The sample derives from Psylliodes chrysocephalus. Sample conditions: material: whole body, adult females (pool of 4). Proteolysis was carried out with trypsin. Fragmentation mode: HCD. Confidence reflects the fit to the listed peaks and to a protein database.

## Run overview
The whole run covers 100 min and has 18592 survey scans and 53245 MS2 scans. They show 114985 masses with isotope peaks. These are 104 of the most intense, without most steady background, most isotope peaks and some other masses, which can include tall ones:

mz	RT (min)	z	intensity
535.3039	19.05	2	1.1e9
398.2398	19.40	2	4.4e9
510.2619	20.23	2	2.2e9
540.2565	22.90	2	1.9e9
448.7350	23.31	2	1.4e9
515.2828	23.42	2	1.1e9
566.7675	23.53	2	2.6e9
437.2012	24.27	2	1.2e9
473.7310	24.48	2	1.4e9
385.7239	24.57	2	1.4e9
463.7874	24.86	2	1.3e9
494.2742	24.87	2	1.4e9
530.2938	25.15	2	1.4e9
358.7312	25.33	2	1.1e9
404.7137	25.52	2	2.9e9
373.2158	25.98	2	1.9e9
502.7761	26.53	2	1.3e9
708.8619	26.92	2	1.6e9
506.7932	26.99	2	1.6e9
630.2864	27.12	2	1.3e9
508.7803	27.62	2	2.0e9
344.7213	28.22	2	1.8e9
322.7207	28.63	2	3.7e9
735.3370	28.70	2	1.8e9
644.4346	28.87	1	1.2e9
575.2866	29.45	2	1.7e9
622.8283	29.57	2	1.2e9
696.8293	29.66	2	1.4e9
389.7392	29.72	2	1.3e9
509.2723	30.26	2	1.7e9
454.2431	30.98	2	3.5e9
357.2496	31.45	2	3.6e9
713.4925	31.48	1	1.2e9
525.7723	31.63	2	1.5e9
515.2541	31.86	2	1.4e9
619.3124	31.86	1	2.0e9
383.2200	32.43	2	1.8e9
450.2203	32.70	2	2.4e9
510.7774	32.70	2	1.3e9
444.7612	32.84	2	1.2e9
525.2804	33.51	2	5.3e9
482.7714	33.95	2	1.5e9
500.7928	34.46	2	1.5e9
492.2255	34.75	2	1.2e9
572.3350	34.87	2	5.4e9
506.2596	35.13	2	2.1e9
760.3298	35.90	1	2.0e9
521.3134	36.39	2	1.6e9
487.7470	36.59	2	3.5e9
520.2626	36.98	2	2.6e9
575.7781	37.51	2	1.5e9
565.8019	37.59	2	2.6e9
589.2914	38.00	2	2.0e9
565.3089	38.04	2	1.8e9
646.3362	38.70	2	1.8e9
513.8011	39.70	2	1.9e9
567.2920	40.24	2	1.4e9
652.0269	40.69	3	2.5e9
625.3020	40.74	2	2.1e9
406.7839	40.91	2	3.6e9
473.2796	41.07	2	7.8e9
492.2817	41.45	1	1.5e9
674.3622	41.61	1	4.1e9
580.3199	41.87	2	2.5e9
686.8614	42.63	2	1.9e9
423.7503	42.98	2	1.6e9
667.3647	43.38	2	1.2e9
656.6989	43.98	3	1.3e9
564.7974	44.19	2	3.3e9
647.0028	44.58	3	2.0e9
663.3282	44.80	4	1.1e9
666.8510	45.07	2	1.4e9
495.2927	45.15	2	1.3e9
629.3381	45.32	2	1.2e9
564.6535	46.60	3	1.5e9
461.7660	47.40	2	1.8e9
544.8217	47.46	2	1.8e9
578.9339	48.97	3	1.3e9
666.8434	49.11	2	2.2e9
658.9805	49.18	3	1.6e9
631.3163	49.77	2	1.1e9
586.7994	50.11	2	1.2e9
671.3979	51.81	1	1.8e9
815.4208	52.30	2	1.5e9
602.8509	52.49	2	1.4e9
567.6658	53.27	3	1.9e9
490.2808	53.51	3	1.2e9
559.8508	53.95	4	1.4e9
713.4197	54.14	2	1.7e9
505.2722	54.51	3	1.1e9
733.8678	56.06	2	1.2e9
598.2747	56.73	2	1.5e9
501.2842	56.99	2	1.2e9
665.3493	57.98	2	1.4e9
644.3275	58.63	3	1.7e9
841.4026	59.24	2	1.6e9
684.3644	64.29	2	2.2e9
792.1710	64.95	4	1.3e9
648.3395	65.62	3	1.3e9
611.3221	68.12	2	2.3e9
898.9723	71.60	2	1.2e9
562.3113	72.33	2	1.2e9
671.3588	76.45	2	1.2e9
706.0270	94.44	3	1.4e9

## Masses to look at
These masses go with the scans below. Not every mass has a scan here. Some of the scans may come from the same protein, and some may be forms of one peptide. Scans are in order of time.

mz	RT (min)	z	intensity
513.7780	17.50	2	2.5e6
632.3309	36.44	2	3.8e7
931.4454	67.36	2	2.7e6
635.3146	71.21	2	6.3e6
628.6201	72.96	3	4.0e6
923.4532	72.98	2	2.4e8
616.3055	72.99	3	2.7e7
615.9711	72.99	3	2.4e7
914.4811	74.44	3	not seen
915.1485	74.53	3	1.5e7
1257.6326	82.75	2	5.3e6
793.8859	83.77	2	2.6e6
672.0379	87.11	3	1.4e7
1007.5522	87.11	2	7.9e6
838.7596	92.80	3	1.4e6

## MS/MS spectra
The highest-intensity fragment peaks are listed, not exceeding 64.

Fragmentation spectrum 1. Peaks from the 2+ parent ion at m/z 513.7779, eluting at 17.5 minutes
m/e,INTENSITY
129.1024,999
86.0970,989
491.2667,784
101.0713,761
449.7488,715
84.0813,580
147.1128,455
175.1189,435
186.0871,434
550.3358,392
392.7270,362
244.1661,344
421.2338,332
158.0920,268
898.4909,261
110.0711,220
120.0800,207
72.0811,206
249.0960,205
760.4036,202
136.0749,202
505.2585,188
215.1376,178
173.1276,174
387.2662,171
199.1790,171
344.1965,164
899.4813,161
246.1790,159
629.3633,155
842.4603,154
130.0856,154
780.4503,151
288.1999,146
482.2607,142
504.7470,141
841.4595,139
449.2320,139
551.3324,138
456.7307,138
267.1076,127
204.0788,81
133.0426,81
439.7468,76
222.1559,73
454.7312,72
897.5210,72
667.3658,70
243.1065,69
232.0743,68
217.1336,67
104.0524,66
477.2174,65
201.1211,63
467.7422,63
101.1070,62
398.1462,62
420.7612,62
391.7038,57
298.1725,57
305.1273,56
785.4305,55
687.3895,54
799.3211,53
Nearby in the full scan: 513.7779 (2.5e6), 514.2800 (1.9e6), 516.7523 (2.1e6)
Potential peptides:
1. [Carbamidomethyl]-AGGPHYVLR (0.85)
Protein: Multifunctional fusion protein (PSYICH_LOCUS15693, A0A9P0GGQ2)
Assignments: imm. V at 72.0811, imm. L/I at 86.0970, a1 at 101.0713, imm. H at 110.0711, imm. Y at 136.0749, a2 at 158.0920, y1 at 175.1189, b2 at 186.0871, b3 at 243.1065, y2 at 288.1999, y5^2 at 344.1965, y3 at 387.2662, y6^2 at 392.7270, y7^2 at 421.2338, y8^2 at 449.7488, b5 at 477.2174, parent-NH3^2 at 505.2585, y4 at 550.3358, y5 at 687.3895, y7 at 841.4595, y8 at 898.4909

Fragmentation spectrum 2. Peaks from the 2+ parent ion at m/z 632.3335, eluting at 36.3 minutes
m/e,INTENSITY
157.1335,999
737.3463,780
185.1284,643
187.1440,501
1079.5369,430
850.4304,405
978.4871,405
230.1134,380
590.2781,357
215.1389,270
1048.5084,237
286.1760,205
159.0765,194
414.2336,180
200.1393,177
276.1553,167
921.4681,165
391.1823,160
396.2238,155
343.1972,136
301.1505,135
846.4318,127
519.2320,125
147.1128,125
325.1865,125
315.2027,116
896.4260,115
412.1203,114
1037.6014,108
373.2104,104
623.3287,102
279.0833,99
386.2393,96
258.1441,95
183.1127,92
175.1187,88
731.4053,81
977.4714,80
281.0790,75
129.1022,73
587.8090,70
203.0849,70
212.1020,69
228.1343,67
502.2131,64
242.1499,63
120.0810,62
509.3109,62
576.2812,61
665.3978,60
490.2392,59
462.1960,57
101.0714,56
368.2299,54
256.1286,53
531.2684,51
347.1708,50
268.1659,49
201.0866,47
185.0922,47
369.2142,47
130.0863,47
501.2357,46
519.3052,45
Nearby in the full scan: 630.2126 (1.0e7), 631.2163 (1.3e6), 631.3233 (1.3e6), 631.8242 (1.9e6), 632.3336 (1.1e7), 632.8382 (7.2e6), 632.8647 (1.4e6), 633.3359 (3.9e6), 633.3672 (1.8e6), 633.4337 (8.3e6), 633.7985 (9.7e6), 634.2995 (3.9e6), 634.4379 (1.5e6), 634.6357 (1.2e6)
Potential peptides:
1. ALTGAIFAQDEK (0.99)
Protein: Multifunctional fusion protein (PSYICH_LOCUS15693, A0A9P0GGQ2)
Assignments: imm. Q at 101.0714, imm. F at 120.0810, y1-H2O at 129.1022, y1-NH3 at 130.0863, y1 at 147.1128, a2 at 157.1335, internal-TG at 159.0765, b2 at 185.1284, internal-LT-CO at 187.1440, internal-TGA-H2O at 212.1020, internal-LT at 215.1389, internal-TGA at 230.1134, internal-GAI at 242.1499, y2-H2O at 258.1441, b3-H2O at 268.1659, y2 at 276.1553, b3 at 286.1760, a4 at 315.2027, b4-H2O at 325.1865, b4 at 343.1972, internal-FAQ at 347.1708, a5 at 386.2393, y3 at 391.1823, b5-H2O at 396.2238, b5 at 414.2336, internal-FAQD at 462.1960, y4-H2O at 501.2357, y4-NH3 at 502.2131, b6-H2O at 509.3109, y10-H2O^2 at 531.2684, y11-H2O^2 at 587.8090, y5 at 590.2781, parent-H2O^2 at 623.3287, y6 at 737.3463, y7 at 850.4304, y8 at 921.4681, y9 at 978.4871, y10 at 1079.5369

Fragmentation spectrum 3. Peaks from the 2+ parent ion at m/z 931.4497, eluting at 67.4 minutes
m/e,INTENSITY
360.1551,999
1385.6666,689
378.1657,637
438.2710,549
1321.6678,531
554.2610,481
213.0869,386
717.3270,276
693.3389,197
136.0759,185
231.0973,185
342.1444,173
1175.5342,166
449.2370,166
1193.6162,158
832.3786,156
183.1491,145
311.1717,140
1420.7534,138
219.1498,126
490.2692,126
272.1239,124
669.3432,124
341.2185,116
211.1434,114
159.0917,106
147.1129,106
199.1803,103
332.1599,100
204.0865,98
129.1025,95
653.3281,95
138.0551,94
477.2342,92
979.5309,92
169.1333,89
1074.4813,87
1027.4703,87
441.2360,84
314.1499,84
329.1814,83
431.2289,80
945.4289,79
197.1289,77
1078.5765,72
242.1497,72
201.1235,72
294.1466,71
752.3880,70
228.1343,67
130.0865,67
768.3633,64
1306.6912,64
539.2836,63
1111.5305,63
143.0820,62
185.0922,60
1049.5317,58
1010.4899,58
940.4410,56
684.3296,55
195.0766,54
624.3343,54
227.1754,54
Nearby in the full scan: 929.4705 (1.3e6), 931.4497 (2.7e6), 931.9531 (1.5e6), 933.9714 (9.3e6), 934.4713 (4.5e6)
Potential peptides:
1. ETFVPLTEIDYPYM[Oxidation]K (0.99)
Protein: Multifunctional fusion protein (PSYICH_LOCUS15693, A0A9P0GGQ2)
Assignments: y1-H2O at 129.1025, y1-NH3 at 130.0865, imm. Y at 136.0759, y1 at 147.1129, internal-VP-CO at 169.1333, internal-PL-CO at 183.1491, internal-VP at 197.1289, internal-PL at 211.1434, b2-H2O at 213.0869, b2 at 231.0973, y2 at 294.1466, b3-H2O at 360.1551, b3 at 378.1657, internal-PLTE at 441.2360, a4 at 449.2370, b4 at 477.2342, y4-CH4SO at 490.2692, y4 at 554.2610, y5-CH4SO at 653.3281, internal-PLTEID at 669.3432, y11-H2O^2 at 684.3296, y11^2 at 693.3389, y5 at 717.3270, y8 at 1074.4813, y9-CH4SO at 1111.5305, y9 at 1175.5342, y11-CH4SO at 1321.6678, y11 at 1385.6666

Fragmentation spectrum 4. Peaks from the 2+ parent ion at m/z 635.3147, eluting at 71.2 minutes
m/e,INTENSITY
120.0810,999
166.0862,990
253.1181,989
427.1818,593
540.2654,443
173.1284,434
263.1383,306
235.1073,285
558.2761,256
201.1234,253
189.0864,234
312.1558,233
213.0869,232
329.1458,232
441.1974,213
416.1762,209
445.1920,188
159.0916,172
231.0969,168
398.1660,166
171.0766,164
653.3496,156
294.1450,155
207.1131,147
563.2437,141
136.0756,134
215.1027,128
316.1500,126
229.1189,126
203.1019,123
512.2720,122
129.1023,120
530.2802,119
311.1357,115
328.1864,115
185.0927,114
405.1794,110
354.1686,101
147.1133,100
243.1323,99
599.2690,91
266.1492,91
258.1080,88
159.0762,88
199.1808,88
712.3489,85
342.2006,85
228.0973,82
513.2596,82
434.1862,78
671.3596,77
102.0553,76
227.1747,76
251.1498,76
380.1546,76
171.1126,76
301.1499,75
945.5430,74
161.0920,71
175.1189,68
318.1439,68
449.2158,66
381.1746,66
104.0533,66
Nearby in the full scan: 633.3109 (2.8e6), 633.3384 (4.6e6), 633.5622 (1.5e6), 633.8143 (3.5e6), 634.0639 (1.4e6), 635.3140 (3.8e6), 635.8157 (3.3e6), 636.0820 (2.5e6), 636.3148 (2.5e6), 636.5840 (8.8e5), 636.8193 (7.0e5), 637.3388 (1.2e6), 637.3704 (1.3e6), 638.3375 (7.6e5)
Potential peptides:
1. ETVDLIGTSTSF (0.99)
Protein: Multifunctional fusion protein (PSYICH_LOCUS15693, A0A9P0GGQ2)
Assignments: a1 at 102.0553, imm. F at 120.0810, internal-GT at 159.0762, internal-TS-CO at 161.0920, y1 at 166.0862, internal-TS-H2O at 171.0766, internal-IG at 171.1126, internal-TV-CO at 173.1284, internal-TS at 189.0864, internal-LI-CO at 199.1808, internal-TV at 201.1234, a2 at 203.1019, b2-H2O at 213.0869, internal-VD at 215.1027, internal-LI at 227.1747, internal-DL at 229.1189, b2 at 231.0969, y2-H2O at 235.1073, y2 at 253.1181, b3-H2O at 312.1558, internal-TVD at 316.1500, internal-VDL at 328.1864, internal-DLI at 342.2006, y3 at 354.1686, b4-H2O at 427.1818, y4 at 441.1974, b4 at 445.1920, a5 at 530.2802, b5-H2O at 540.2654, b5 at 558.2761, y6 at 599.2690, b6-H2O at 653.3496, b6 at 671.3596, y7 at 712.3489

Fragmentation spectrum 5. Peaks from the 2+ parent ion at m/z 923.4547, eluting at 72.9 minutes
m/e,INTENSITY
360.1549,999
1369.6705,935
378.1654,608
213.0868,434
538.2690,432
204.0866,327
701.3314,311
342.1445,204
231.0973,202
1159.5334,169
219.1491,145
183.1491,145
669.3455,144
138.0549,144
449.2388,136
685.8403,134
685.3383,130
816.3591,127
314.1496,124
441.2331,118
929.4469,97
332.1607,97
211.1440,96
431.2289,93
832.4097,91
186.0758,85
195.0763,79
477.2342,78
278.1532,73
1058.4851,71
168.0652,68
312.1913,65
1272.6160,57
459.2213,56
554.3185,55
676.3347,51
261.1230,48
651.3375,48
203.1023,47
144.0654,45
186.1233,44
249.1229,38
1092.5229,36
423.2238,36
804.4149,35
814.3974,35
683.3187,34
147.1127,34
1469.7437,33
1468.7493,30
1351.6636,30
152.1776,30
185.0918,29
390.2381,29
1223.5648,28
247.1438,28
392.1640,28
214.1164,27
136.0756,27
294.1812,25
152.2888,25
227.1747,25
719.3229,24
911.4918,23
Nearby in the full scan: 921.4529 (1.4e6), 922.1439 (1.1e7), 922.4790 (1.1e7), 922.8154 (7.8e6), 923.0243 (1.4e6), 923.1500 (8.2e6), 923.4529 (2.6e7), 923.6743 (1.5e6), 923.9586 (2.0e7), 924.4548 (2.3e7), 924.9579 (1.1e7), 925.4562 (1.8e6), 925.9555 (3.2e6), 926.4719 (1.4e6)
Compared with scan 3, this peptide measures about 15.99 Da lighter. The peaks in common include scan 3's b2, b3, b4 and y1. Moved by the same mass: scan 3's y2 to 278.1532, y4 to 538.2690, y5 to 701.3314, y8 to 1058.4851, y9 to 1159.5334.
Potential peptides:
1. ETFVPLTEIDYPYMK (0.99)
Protein: Multifunctional fusion protein (PSYICH_LOCUS15693, A0A9P0GGQ2)
Assignments: imm. Y at 136.0756, y1 at 147.1127, internal-PL-CO at 183.1491, a2 at 203.1023, internal-PL at 211.1440, b2-H2O at 213.0868, internal-FV-CO at 219.1491, b2 at 231.0973, internal-FV at 247.1438, internal-TF at 249.1229, y2-NH3 at 261.1230, y2 at 278.1532, internal-PLT-H2O at 294.1812, internal-PLT at 312.1913, b3-H2O at 360.1549, b3 at 378.1654, internal-PYM at 392.1640, internal-PLTE at 441.2331, a4 at 449.2388, b4-H2O at 459.2213, b4 at 477.2342, y4 at 538.2690, internal-PLTEI at 554.3185, internal-PLTEID at 669.3455, y11-H2O^2 at 676.3347, y11^2 at 685.3383, y11^2 13C at 685.8403, y5 at 701.3314, y6 at 816.3591, y7 at 929.4469, y8 at 1058.4851, y9 at 1159.5334, y10 at 1272.6160, y11-H2O at 1351.6636, y11 at 1369.6705, y12 at 1468.7493, y12 13C at 1469.7437

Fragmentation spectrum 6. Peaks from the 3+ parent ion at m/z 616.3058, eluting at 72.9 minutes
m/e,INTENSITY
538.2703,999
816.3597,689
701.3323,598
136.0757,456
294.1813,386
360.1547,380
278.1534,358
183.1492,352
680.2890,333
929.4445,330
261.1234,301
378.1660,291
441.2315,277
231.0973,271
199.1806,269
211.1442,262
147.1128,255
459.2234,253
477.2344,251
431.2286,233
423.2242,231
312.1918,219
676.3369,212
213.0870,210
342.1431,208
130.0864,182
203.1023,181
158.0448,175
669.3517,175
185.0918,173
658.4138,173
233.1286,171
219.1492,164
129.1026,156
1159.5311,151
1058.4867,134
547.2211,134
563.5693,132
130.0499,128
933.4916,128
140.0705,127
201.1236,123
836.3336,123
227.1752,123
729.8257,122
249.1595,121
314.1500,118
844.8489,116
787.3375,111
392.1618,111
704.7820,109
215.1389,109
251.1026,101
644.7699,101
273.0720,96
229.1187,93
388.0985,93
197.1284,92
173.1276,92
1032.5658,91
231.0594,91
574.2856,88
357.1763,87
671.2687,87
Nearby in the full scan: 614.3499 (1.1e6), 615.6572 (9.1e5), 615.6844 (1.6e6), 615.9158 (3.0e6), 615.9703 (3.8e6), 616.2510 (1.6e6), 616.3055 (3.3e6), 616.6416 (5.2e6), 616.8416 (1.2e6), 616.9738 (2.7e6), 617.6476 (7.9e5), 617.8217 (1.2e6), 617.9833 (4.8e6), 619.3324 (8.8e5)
Potential peptides:
1. ETFVPLTEIDYPYMK at M+1 (0.99)
Protein: Multifunctional fusion protein (PSYICH_LOCUS15693, A0A9P0GGQ2)
Assignments: y1-H2O at 129.1026, y1-NH3 at 130.0864, imm. Y at 136.0757, y1 at 147.1128, internal-PL-CO at 183.1492, internal-VP at 197.1284, internal-ID-CO at 201.1236, a2 at 203.1023, internal-PL at 211.1442, b2-H2O at 213.0870, internal-LT at 215.1389, internal-ID at 229.1187, b2 at 231.0973, y2-NH3 at 261.1234, y2 at 278.1534, internal-PLT-H2O at 294.1813, internal-PLT at 312.1918, b3-H2O at 360.1547, b3 at 378.1660, internal-PYM at 392.1618, internal-PLTE at 441.2315, b4-H2O at 459.2234, b4 at 477.2344, y4 at 538.2703, b5 at 574.2856, y11-H2O^2 at 676.3369, y5 at 701.3323, y6 at 816.3597, y7 at 929.4445, y8 at 1058.4867, y9 at 1159.5311

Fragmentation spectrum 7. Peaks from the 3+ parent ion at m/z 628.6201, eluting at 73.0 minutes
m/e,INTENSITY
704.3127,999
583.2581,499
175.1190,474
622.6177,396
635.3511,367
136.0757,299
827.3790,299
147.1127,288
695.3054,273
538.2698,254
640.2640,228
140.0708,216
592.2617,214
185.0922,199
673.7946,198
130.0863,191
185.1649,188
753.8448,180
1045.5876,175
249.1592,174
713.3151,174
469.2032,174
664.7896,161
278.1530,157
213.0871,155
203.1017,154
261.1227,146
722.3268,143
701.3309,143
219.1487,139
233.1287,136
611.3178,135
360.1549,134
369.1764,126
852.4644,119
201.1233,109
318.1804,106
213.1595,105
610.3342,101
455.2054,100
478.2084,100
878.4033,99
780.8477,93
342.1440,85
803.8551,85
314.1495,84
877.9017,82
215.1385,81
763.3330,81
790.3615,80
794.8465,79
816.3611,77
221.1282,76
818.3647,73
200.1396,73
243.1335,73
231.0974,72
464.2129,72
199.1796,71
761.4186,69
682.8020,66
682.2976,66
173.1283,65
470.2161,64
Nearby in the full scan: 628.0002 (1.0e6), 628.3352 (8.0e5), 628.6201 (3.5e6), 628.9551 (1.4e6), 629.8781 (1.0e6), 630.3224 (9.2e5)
Against scan 5, the neutral mass is about 37.94 Da heavier. Shared peaks include that scan's b2, y1, y2, y4, y5 and y6. Shifted by that mass, divided by the ion's charge: scan 5's y11^2 to 704.3127.
Potential peptides:
1. ETFVPLTEIDYPYMK, carrying a calcium ion in place of two protons (+37.947 Da) at an undetermined site (0.90)
Protein: Multifunctional fusion protein (PSYICH_LOCUS15693, A0A9P0GGQ2)
Assignments: y1-NH3 at 130.0863, imm. Y at 136.0757, y1 at 147.1127, a2 at 203.1017, b2-H2O at 213.0871, internal-LT at 215.1385, b2 at 231.0974, y2-NH3 at 261.1227, y2 at 278.1530, b3-H2O at 360.1549, y4 at 538.2698, internal-PLTE[Cation:Ca]I at 592.2617, parent-H2O^3 at 622.6177, y11-H2O^2 at 695.3054, y5 at 701.3309, y11^2 at 704.3127, y12^2 at 753.8448, y6 at 816.3611, y13^2 at 827.3790, y14^2 at 877.9017, y14^2 13C at 878.4033

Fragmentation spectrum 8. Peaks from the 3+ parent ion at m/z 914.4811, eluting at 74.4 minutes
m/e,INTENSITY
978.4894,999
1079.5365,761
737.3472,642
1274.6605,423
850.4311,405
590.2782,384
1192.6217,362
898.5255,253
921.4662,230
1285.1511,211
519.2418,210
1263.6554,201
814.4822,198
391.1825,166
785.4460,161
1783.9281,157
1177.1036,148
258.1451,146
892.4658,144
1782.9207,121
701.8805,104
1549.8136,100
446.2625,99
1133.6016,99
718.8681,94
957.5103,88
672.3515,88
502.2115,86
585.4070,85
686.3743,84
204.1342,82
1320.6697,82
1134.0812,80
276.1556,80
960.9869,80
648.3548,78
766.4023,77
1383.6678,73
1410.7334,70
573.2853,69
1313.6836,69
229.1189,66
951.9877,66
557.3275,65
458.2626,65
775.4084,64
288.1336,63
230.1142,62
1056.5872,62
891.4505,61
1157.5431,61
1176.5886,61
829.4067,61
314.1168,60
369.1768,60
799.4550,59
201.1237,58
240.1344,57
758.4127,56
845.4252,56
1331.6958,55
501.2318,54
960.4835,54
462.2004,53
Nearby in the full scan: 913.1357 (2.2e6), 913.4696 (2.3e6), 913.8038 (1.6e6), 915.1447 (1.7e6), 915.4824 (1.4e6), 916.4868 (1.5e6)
Against scan 2, the neutral mass is about 1477.77 Da heavier. Shared peaks include that scan's y2, y3, y5, y6, y7, y8, y9 and y10.
Potential peptides:
1. VKETVDLIGTSTSFALTGAIFAQDEK (0.99)
Protein: Multifunctional fusion protein (PSYICH_LOCUS15693, A0A9P0GGQ2)
Assignments: internal-TV at 201.1237, internal-DL at 229.1189, internal-TGA at 230.1142, y2-H2O at 258.1451, y2 at 276.1556, y6^2 at 369.1768, y3 at 391.1825, b4 at 458.2626, internal-FAQD at 462.2004, y4-H2O at 501.2318, y4-NH3 at 502.2115, y4 at 519.2418, b5 at 557.3275, y5 at 590.2782, b6 at 672.3515, y6 at 737.3472, b15-H2O^2 at 766.4023, b15^2 at 775.4084, b7 at 785.4460, y7 at 850.4311, b8 at 898.5255, y8 at 921.4662, y9-H2O at 960.4835, y9 at 978.4894, b10 at 1056.5872, y10 at 1079.5365, y22-NH3^2 at 1134.0812, y11 at 1192.6217, y12 at 1263.6554, b13-H2O at 1313.6836, b13 at 1331.6958, y13 at 1410.7334, b15 at 1549.8136

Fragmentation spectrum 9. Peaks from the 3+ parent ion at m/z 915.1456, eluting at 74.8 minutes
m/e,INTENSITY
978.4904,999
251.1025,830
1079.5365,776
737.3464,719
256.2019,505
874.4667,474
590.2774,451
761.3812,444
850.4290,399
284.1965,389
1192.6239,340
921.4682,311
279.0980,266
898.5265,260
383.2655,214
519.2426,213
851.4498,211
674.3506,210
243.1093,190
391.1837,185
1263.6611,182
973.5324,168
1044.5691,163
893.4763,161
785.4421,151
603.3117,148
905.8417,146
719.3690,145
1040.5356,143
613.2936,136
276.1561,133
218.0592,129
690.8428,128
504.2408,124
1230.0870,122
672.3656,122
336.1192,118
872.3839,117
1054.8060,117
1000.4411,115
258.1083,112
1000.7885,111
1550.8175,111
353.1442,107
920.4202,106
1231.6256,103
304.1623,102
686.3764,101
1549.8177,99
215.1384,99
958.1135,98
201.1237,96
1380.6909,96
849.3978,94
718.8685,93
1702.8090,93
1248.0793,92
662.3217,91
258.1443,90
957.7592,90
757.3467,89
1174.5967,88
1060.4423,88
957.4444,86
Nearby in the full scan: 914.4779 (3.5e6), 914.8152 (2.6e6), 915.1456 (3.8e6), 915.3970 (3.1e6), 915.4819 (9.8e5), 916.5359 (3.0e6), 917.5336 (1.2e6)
Potential peptides:
1. VKETVDLIGTSTSFALTGAIFAQDEK at M+2 (0.99)
Protein: Multifunctional fusion protein (PSYICH_LOCUS15693, A0A9P0GGQ2)
Assignments: internal-TV at 201.1237, internal-LT at 215.1384, y2-H2O at 258.1443, y2 at 276.1561, internal-LIG at 284.1965, y3 at 391.1837, y4 at 519.2426, y5 at 590.2774, y6 at 737.3464, b7 at 785.4421, y7 at 850.4290, b8 at 898.5265, y8 at 921.4682, y9 at 978.4904, y10 at 1079.5365, y11 at 1192.6239, y12 at 1263.6611, b15 at 1549.8177, b15 13C at 1550.8175

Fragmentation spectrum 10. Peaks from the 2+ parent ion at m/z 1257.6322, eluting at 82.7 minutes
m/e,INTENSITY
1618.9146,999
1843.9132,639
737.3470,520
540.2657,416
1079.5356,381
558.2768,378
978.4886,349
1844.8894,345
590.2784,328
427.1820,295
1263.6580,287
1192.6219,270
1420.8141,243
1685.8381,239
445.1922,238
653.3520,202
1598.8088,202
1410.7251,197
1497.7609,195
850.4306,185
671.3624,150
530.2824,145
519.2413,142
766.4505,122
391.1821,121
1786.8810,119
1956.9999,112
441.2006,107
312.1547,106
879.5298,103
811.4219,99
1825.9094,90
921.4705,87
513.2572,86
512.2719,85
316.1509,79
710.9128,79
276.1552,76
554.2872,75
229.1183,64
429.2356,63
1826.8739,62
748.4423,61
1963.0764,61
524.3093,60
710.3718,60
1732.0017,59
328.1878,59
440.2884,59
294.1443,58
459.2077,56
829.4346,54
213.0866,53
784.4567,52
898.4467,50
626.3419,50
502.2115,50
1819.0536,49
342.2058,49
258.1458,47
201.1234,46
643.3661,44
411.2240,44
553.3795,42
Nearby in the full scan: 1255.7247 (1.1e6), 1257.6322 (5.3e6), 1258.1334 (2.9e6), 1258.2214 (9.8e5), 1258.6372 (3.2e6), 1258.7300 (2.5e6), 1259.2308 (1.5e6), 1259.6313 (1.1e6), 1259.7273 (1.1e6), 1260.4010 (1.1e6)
Against scan 8, this peptide measures about 227.17 Da lighter. Shared peaks include scan 8's y6, y7, y8, y9, y10, y11, y12 and y13. Moved by the same mass: scan 8's b7 to 558.2768 (b5 here), b8 to 671.3624 (b6 here), b10 to 829.4346 (b8 here).
Potential peptides:
1. ETVDLIGTSTSFALTGAIFAQDEK (0.99)
Protein: Multifunctional fusion protein (PSYICH_LOCUS15693, A0A9P0GGQ2)
Assignments: internal-TV at 201.1234, b2-H2O at 213.0866, internal-DL at 229.1183, y2-H2O at 258.1458, y2 at 276.1552, b3-H2O at 312.1547, internal-TVD at 316.1509, internal-VDL at 328.1878, y3 at 391.1821, b4-H2O at 427.1820, internal-TVDL at 429.2356, b4 at 445.1922, y4-NH3 at 502.2115, y4 at 519.2413, a5 at 530.2824, b5-H2O at 540.2657, b5 at 558.2768, y5 at 590.2784, a6 at 643.3661, b6-H2O at 653.3520, b6 at 671.3624, b7-H2O at 710.3718, y6 at 737.3470, b8-H2O at 811.4219, b8 at 829.4346, y7 at 850.4306, b9-H2O at 898.4467, y8 at 921.4705, y9 at 978.4886, y10 at 1079.5356, y11 at 1192.6219, y12 at 1263.6580, y13 at 1410.7251, y14 at 1497.7609, y15 at 1598.8088, y16 at 1685.8381, y17 at 1786.8810, y18-H2O at 1825.9094, y18-NH3 at 1826.8739, y18 at 1843.9132, y19 at 1956.9999

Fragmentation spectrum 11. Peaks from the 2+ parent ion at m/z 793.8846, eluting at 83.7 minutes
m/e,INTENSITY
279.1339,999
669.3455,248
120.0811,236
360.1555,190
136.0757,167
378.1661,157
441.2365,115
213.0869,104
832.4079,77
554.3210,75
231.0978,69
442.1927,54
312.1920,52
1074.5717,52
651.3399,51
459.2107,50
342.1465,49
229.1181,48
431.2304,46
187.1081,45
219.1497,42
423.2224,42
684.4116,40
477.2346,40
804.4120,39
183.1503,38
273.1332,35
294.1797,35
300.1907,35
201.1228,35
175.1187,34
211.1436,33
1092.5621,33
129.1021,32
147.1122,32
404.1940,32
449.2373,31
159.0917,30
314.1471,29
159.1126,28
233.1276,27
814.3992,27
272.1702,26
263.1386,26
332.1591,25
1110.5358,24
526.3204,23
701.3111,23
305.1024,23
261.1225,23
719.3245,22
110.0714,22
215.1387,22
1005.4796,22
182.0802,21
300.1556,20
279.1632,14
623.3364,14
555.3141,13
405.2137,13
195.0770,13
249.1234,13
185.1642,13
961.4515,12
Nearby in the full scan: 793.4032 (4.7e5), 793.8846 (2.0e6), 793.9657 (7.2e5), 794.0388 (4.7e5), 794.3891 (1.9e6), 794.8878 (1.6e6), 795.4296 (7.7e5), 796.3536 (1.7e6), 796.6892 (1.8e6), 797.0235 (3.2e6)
Relative to scan 5, the neutral mass is about 259.14 Da lighter. Shared peaks include scan 5's b2, b3 and b4. Moved by the same mass: scan 5's y4 to 279.1339 (y2 here), y5 to 442.1927 (y3 here), y11 to 1110.5358 (y9 here).
Potential peptides:
1. ETFVPLTEIDYPY (0.99)
Protein: Multifunctional fusion protein (PSYICH_LOCUS15693, A0A9P0GGQ2)
Assignments: imm. F at 120.0811, imm. Y at 136.0757, y1 at 182.0802, internal-PL-CO at 183.1503, internal-ID-CO at 201.1228, internal-PL at 211.1436, b2-H2O at 213.0869, internal-LT at 215.1387, internal-ID at 229.1181, b2 at 231.0978, internal-TF at 249.1234, y2-H2O at 261.1225, y2 at 279.1339, internal-PLT-H2O at 294.1797, internal-PLT at 312.1920, b3-H2O at 360.1555, b3 at 378.1661, internal-PLTE at 441.2365, y3 at 442.1927, a4 at 449.2373, internal-TEID at 459.2107, b4 at 477.2346, internal-PLTEI at 554.3210, internal-PLTEID at 669.3455, y9 at 1110.5358

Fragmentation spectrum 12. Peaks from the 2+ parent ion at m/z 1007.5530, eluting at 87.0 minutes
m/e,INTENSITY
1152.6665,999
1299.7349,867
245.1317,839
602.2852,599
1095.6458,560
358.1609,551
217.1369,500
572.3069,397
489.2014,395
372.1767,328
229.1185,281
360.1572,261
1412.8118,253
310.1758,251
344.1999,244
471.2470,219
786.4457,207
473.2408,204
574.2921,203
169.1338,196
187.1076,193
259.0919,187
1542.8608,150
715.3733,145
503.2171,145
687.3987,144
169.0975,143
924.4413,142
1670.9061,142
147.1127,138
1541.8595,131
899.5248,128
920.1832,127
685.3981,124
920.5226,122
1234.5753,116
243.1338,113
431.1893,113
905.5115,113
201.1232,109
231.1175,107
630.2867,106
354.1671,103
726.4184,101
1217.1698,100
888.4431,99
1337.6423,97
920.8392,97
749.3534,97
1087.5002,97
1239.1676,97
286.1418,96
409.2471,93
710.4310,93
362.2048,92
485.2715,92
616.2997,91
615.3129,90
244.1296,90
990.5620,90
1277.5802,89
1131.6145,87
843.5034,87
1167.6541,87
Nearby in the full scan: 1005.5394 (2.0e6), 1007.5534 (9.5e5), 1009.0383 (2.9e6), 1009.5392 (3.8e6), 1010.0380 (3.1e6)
Potential peptides:
1. IMVEEIFGPVLTIYVYK (0.99)
Protein: Multifunctional fusion protein (PSYICH_LOCUS15693, A0A9P0GGQ2)
Assignments: y1 at 147.1127, internal-VE-CO at 201.1232, a2 at 217.1369, internal-VE at 229.1185, internal-MV at 231.1175, internal-EI at 243.1338, b2 at 245.1317, internal-EE at 259.0919, y2 at 310.1758, b3 at 344.1999, internal-EEI-H2O at 354.1671, internal-VEE at 358.1609, internal-MVE at 360.1572, internal-EEI at 372.1767, y3 at 409.2471, internal-VEEI at 471.2470, b4 at 473.2408, internal-MVEE at 489.2014, y4 at 572.3069, a5 at 574.2921, b5 at 602.2852, y5 at 685.3981, b6 at 715.3733, y6 at 786.4457, y7 at 899.5248, y9 at 1095.6458, y10 at 1152.6665, y11 at 1299.7349, y12 at 1412.8118, y13 at 1541.8595, y13 13C at 1542.8608, y14 at 1670.9061

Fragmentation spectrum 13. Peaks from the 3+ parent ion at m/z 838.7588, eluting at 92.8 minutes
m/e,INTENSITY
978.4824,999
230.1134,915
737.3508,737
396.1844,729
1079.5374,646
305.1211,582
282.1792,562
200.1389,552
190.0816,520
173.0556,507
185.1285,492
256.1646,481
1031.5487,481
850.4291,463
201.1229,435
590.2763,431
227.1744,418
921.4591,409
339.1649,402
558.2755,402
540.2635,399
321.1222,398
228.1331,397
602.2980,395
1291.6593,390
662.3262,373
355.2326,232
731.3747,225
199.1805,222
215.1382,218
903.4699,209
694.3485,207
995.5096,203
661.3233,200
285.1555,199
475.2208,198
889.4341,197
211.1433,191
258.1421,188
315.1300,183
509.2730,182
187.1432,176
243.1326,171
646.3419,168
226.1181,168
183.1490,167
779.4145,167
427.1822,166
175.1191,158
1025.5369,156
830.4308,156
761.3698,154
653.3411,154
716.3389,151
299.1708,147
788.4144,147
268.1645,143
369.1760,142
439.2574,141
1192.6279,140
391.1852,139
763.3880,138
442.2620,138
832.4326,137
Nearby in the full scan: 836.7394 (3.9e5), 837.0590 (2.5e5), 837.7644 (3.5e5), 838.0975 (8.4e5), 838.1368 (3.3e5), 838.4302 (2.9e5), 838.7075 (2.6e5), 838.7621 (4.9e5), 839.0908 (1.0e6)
The same neutral mass as scan 10, in a different charge state, but 10 min later. The peaks in common include scan 10's y3, y5, y6, y7, y8, y9, y10 and y11.
Potential peptides:
1. ETVDLIGTSTSFALTGAIFAQDEK (0.90)
Protein: Multifunctional fusion protein (PSYICH_LOCUS15693, A0A9P0GGQ2)
Assignments: internal-TGA at 230.1134, y2-H2O at 258.1421, internal-AQD at 315.1300, y6^2 at 369.1760, y3 at 391.1852, b4-H2O at 427.1822, y10^2 at 540.2635, b5 at 558.2755, y5 at 590.2763, b6-H2O at 653.3411, y6 at 737.3508, y7-H2O at 832.4326, y7 at 850.4291, y8-H2O at 903.4699, y8 at 921.4591, y9 at 978.4824, y10 at 1079.5374, y11 at 1192.6279

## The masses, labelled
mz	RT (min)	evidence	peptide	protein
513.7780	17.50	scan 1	[Carbamidomethyl]-AGGPHYVLR	Multifunctional fusion protein (A0A9P0GGQ2)
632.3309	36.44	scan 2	ALTGAIFAQDEK	Multifunctional fusion protein (A0A9P0GGQ2)
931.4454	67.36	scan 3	ETFVPLTEIDYPYM[Oxidation]K	Multifunctional fusion protein (A0A9P0GGQ2)
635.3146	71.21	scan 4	ETVDLIGTSTSF	Multifunctional fusion protein (A0A9P0GGQ2)
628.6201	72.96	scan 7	ETFVPLTEIDYPYMK with a calcium ion in place of two protons (+37.947 Da); the site is not settled	Multifunctional fusion protein (A0A9P0GGQ2)
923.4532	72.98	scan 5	ETFVPLTEIDYPYMK	Multifunctional fusion protein (A0A9P0GGQ2)
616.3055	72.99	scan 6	ETFVPLTEIDYPYMK at M+1	Multifunctional fusion protein (A0A9P0GGQ2)
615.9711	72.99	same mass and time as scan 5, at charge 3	ETFVPLTEIDYPYMK	Multifunctional fusion protein (A0A9P0GGQ2)
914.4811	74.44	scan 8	VKETVDLIGTSTSFALTGAIFAQDEK	Multifunctional fusion protein (A0A9P0GGQ2)
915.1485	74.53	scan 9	VKETVDLIGTSTSFALTGAIFAQDEK at M+2	Multifunctional fusion protein (A0A9P0GGQ2)
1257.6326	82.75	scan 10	ETVDLIGTSTSFALTGAIFAQDEK	Multifunctional fusion protein (A0A9P0GGQ2)
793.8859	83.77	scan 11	ETFVPLTEIDYPY	Multifunctional fusion protein (A0A9P0GGQ2)
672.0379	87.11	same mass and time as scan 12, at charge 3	IMVEEIFGPVLTIYVYK	Multifunctional fusion protein (A0A9P0GGQ2)
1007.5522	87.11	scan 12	IMVEEIFGPVLTIYVYK	Multifunctional fusion protein (A0A9P0GGQ2)
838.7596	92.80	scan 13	ETVDLIGTSTSFALTGAIFAQDEK	Multifunctional fusion protein (A0A9P0GGQ2)

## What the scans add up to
- Scans 1, 2, 3, 4, 5, 6, 7, 8, 9, 10, 11, 12 and 13: 8 peptides of Multifunctional fusion protein (PSYICH_LOCUS15693, A0A9P0GGQ2). These scans cover residues 447-463, 467-492, 536-544 and 553-567 of its 568 residues.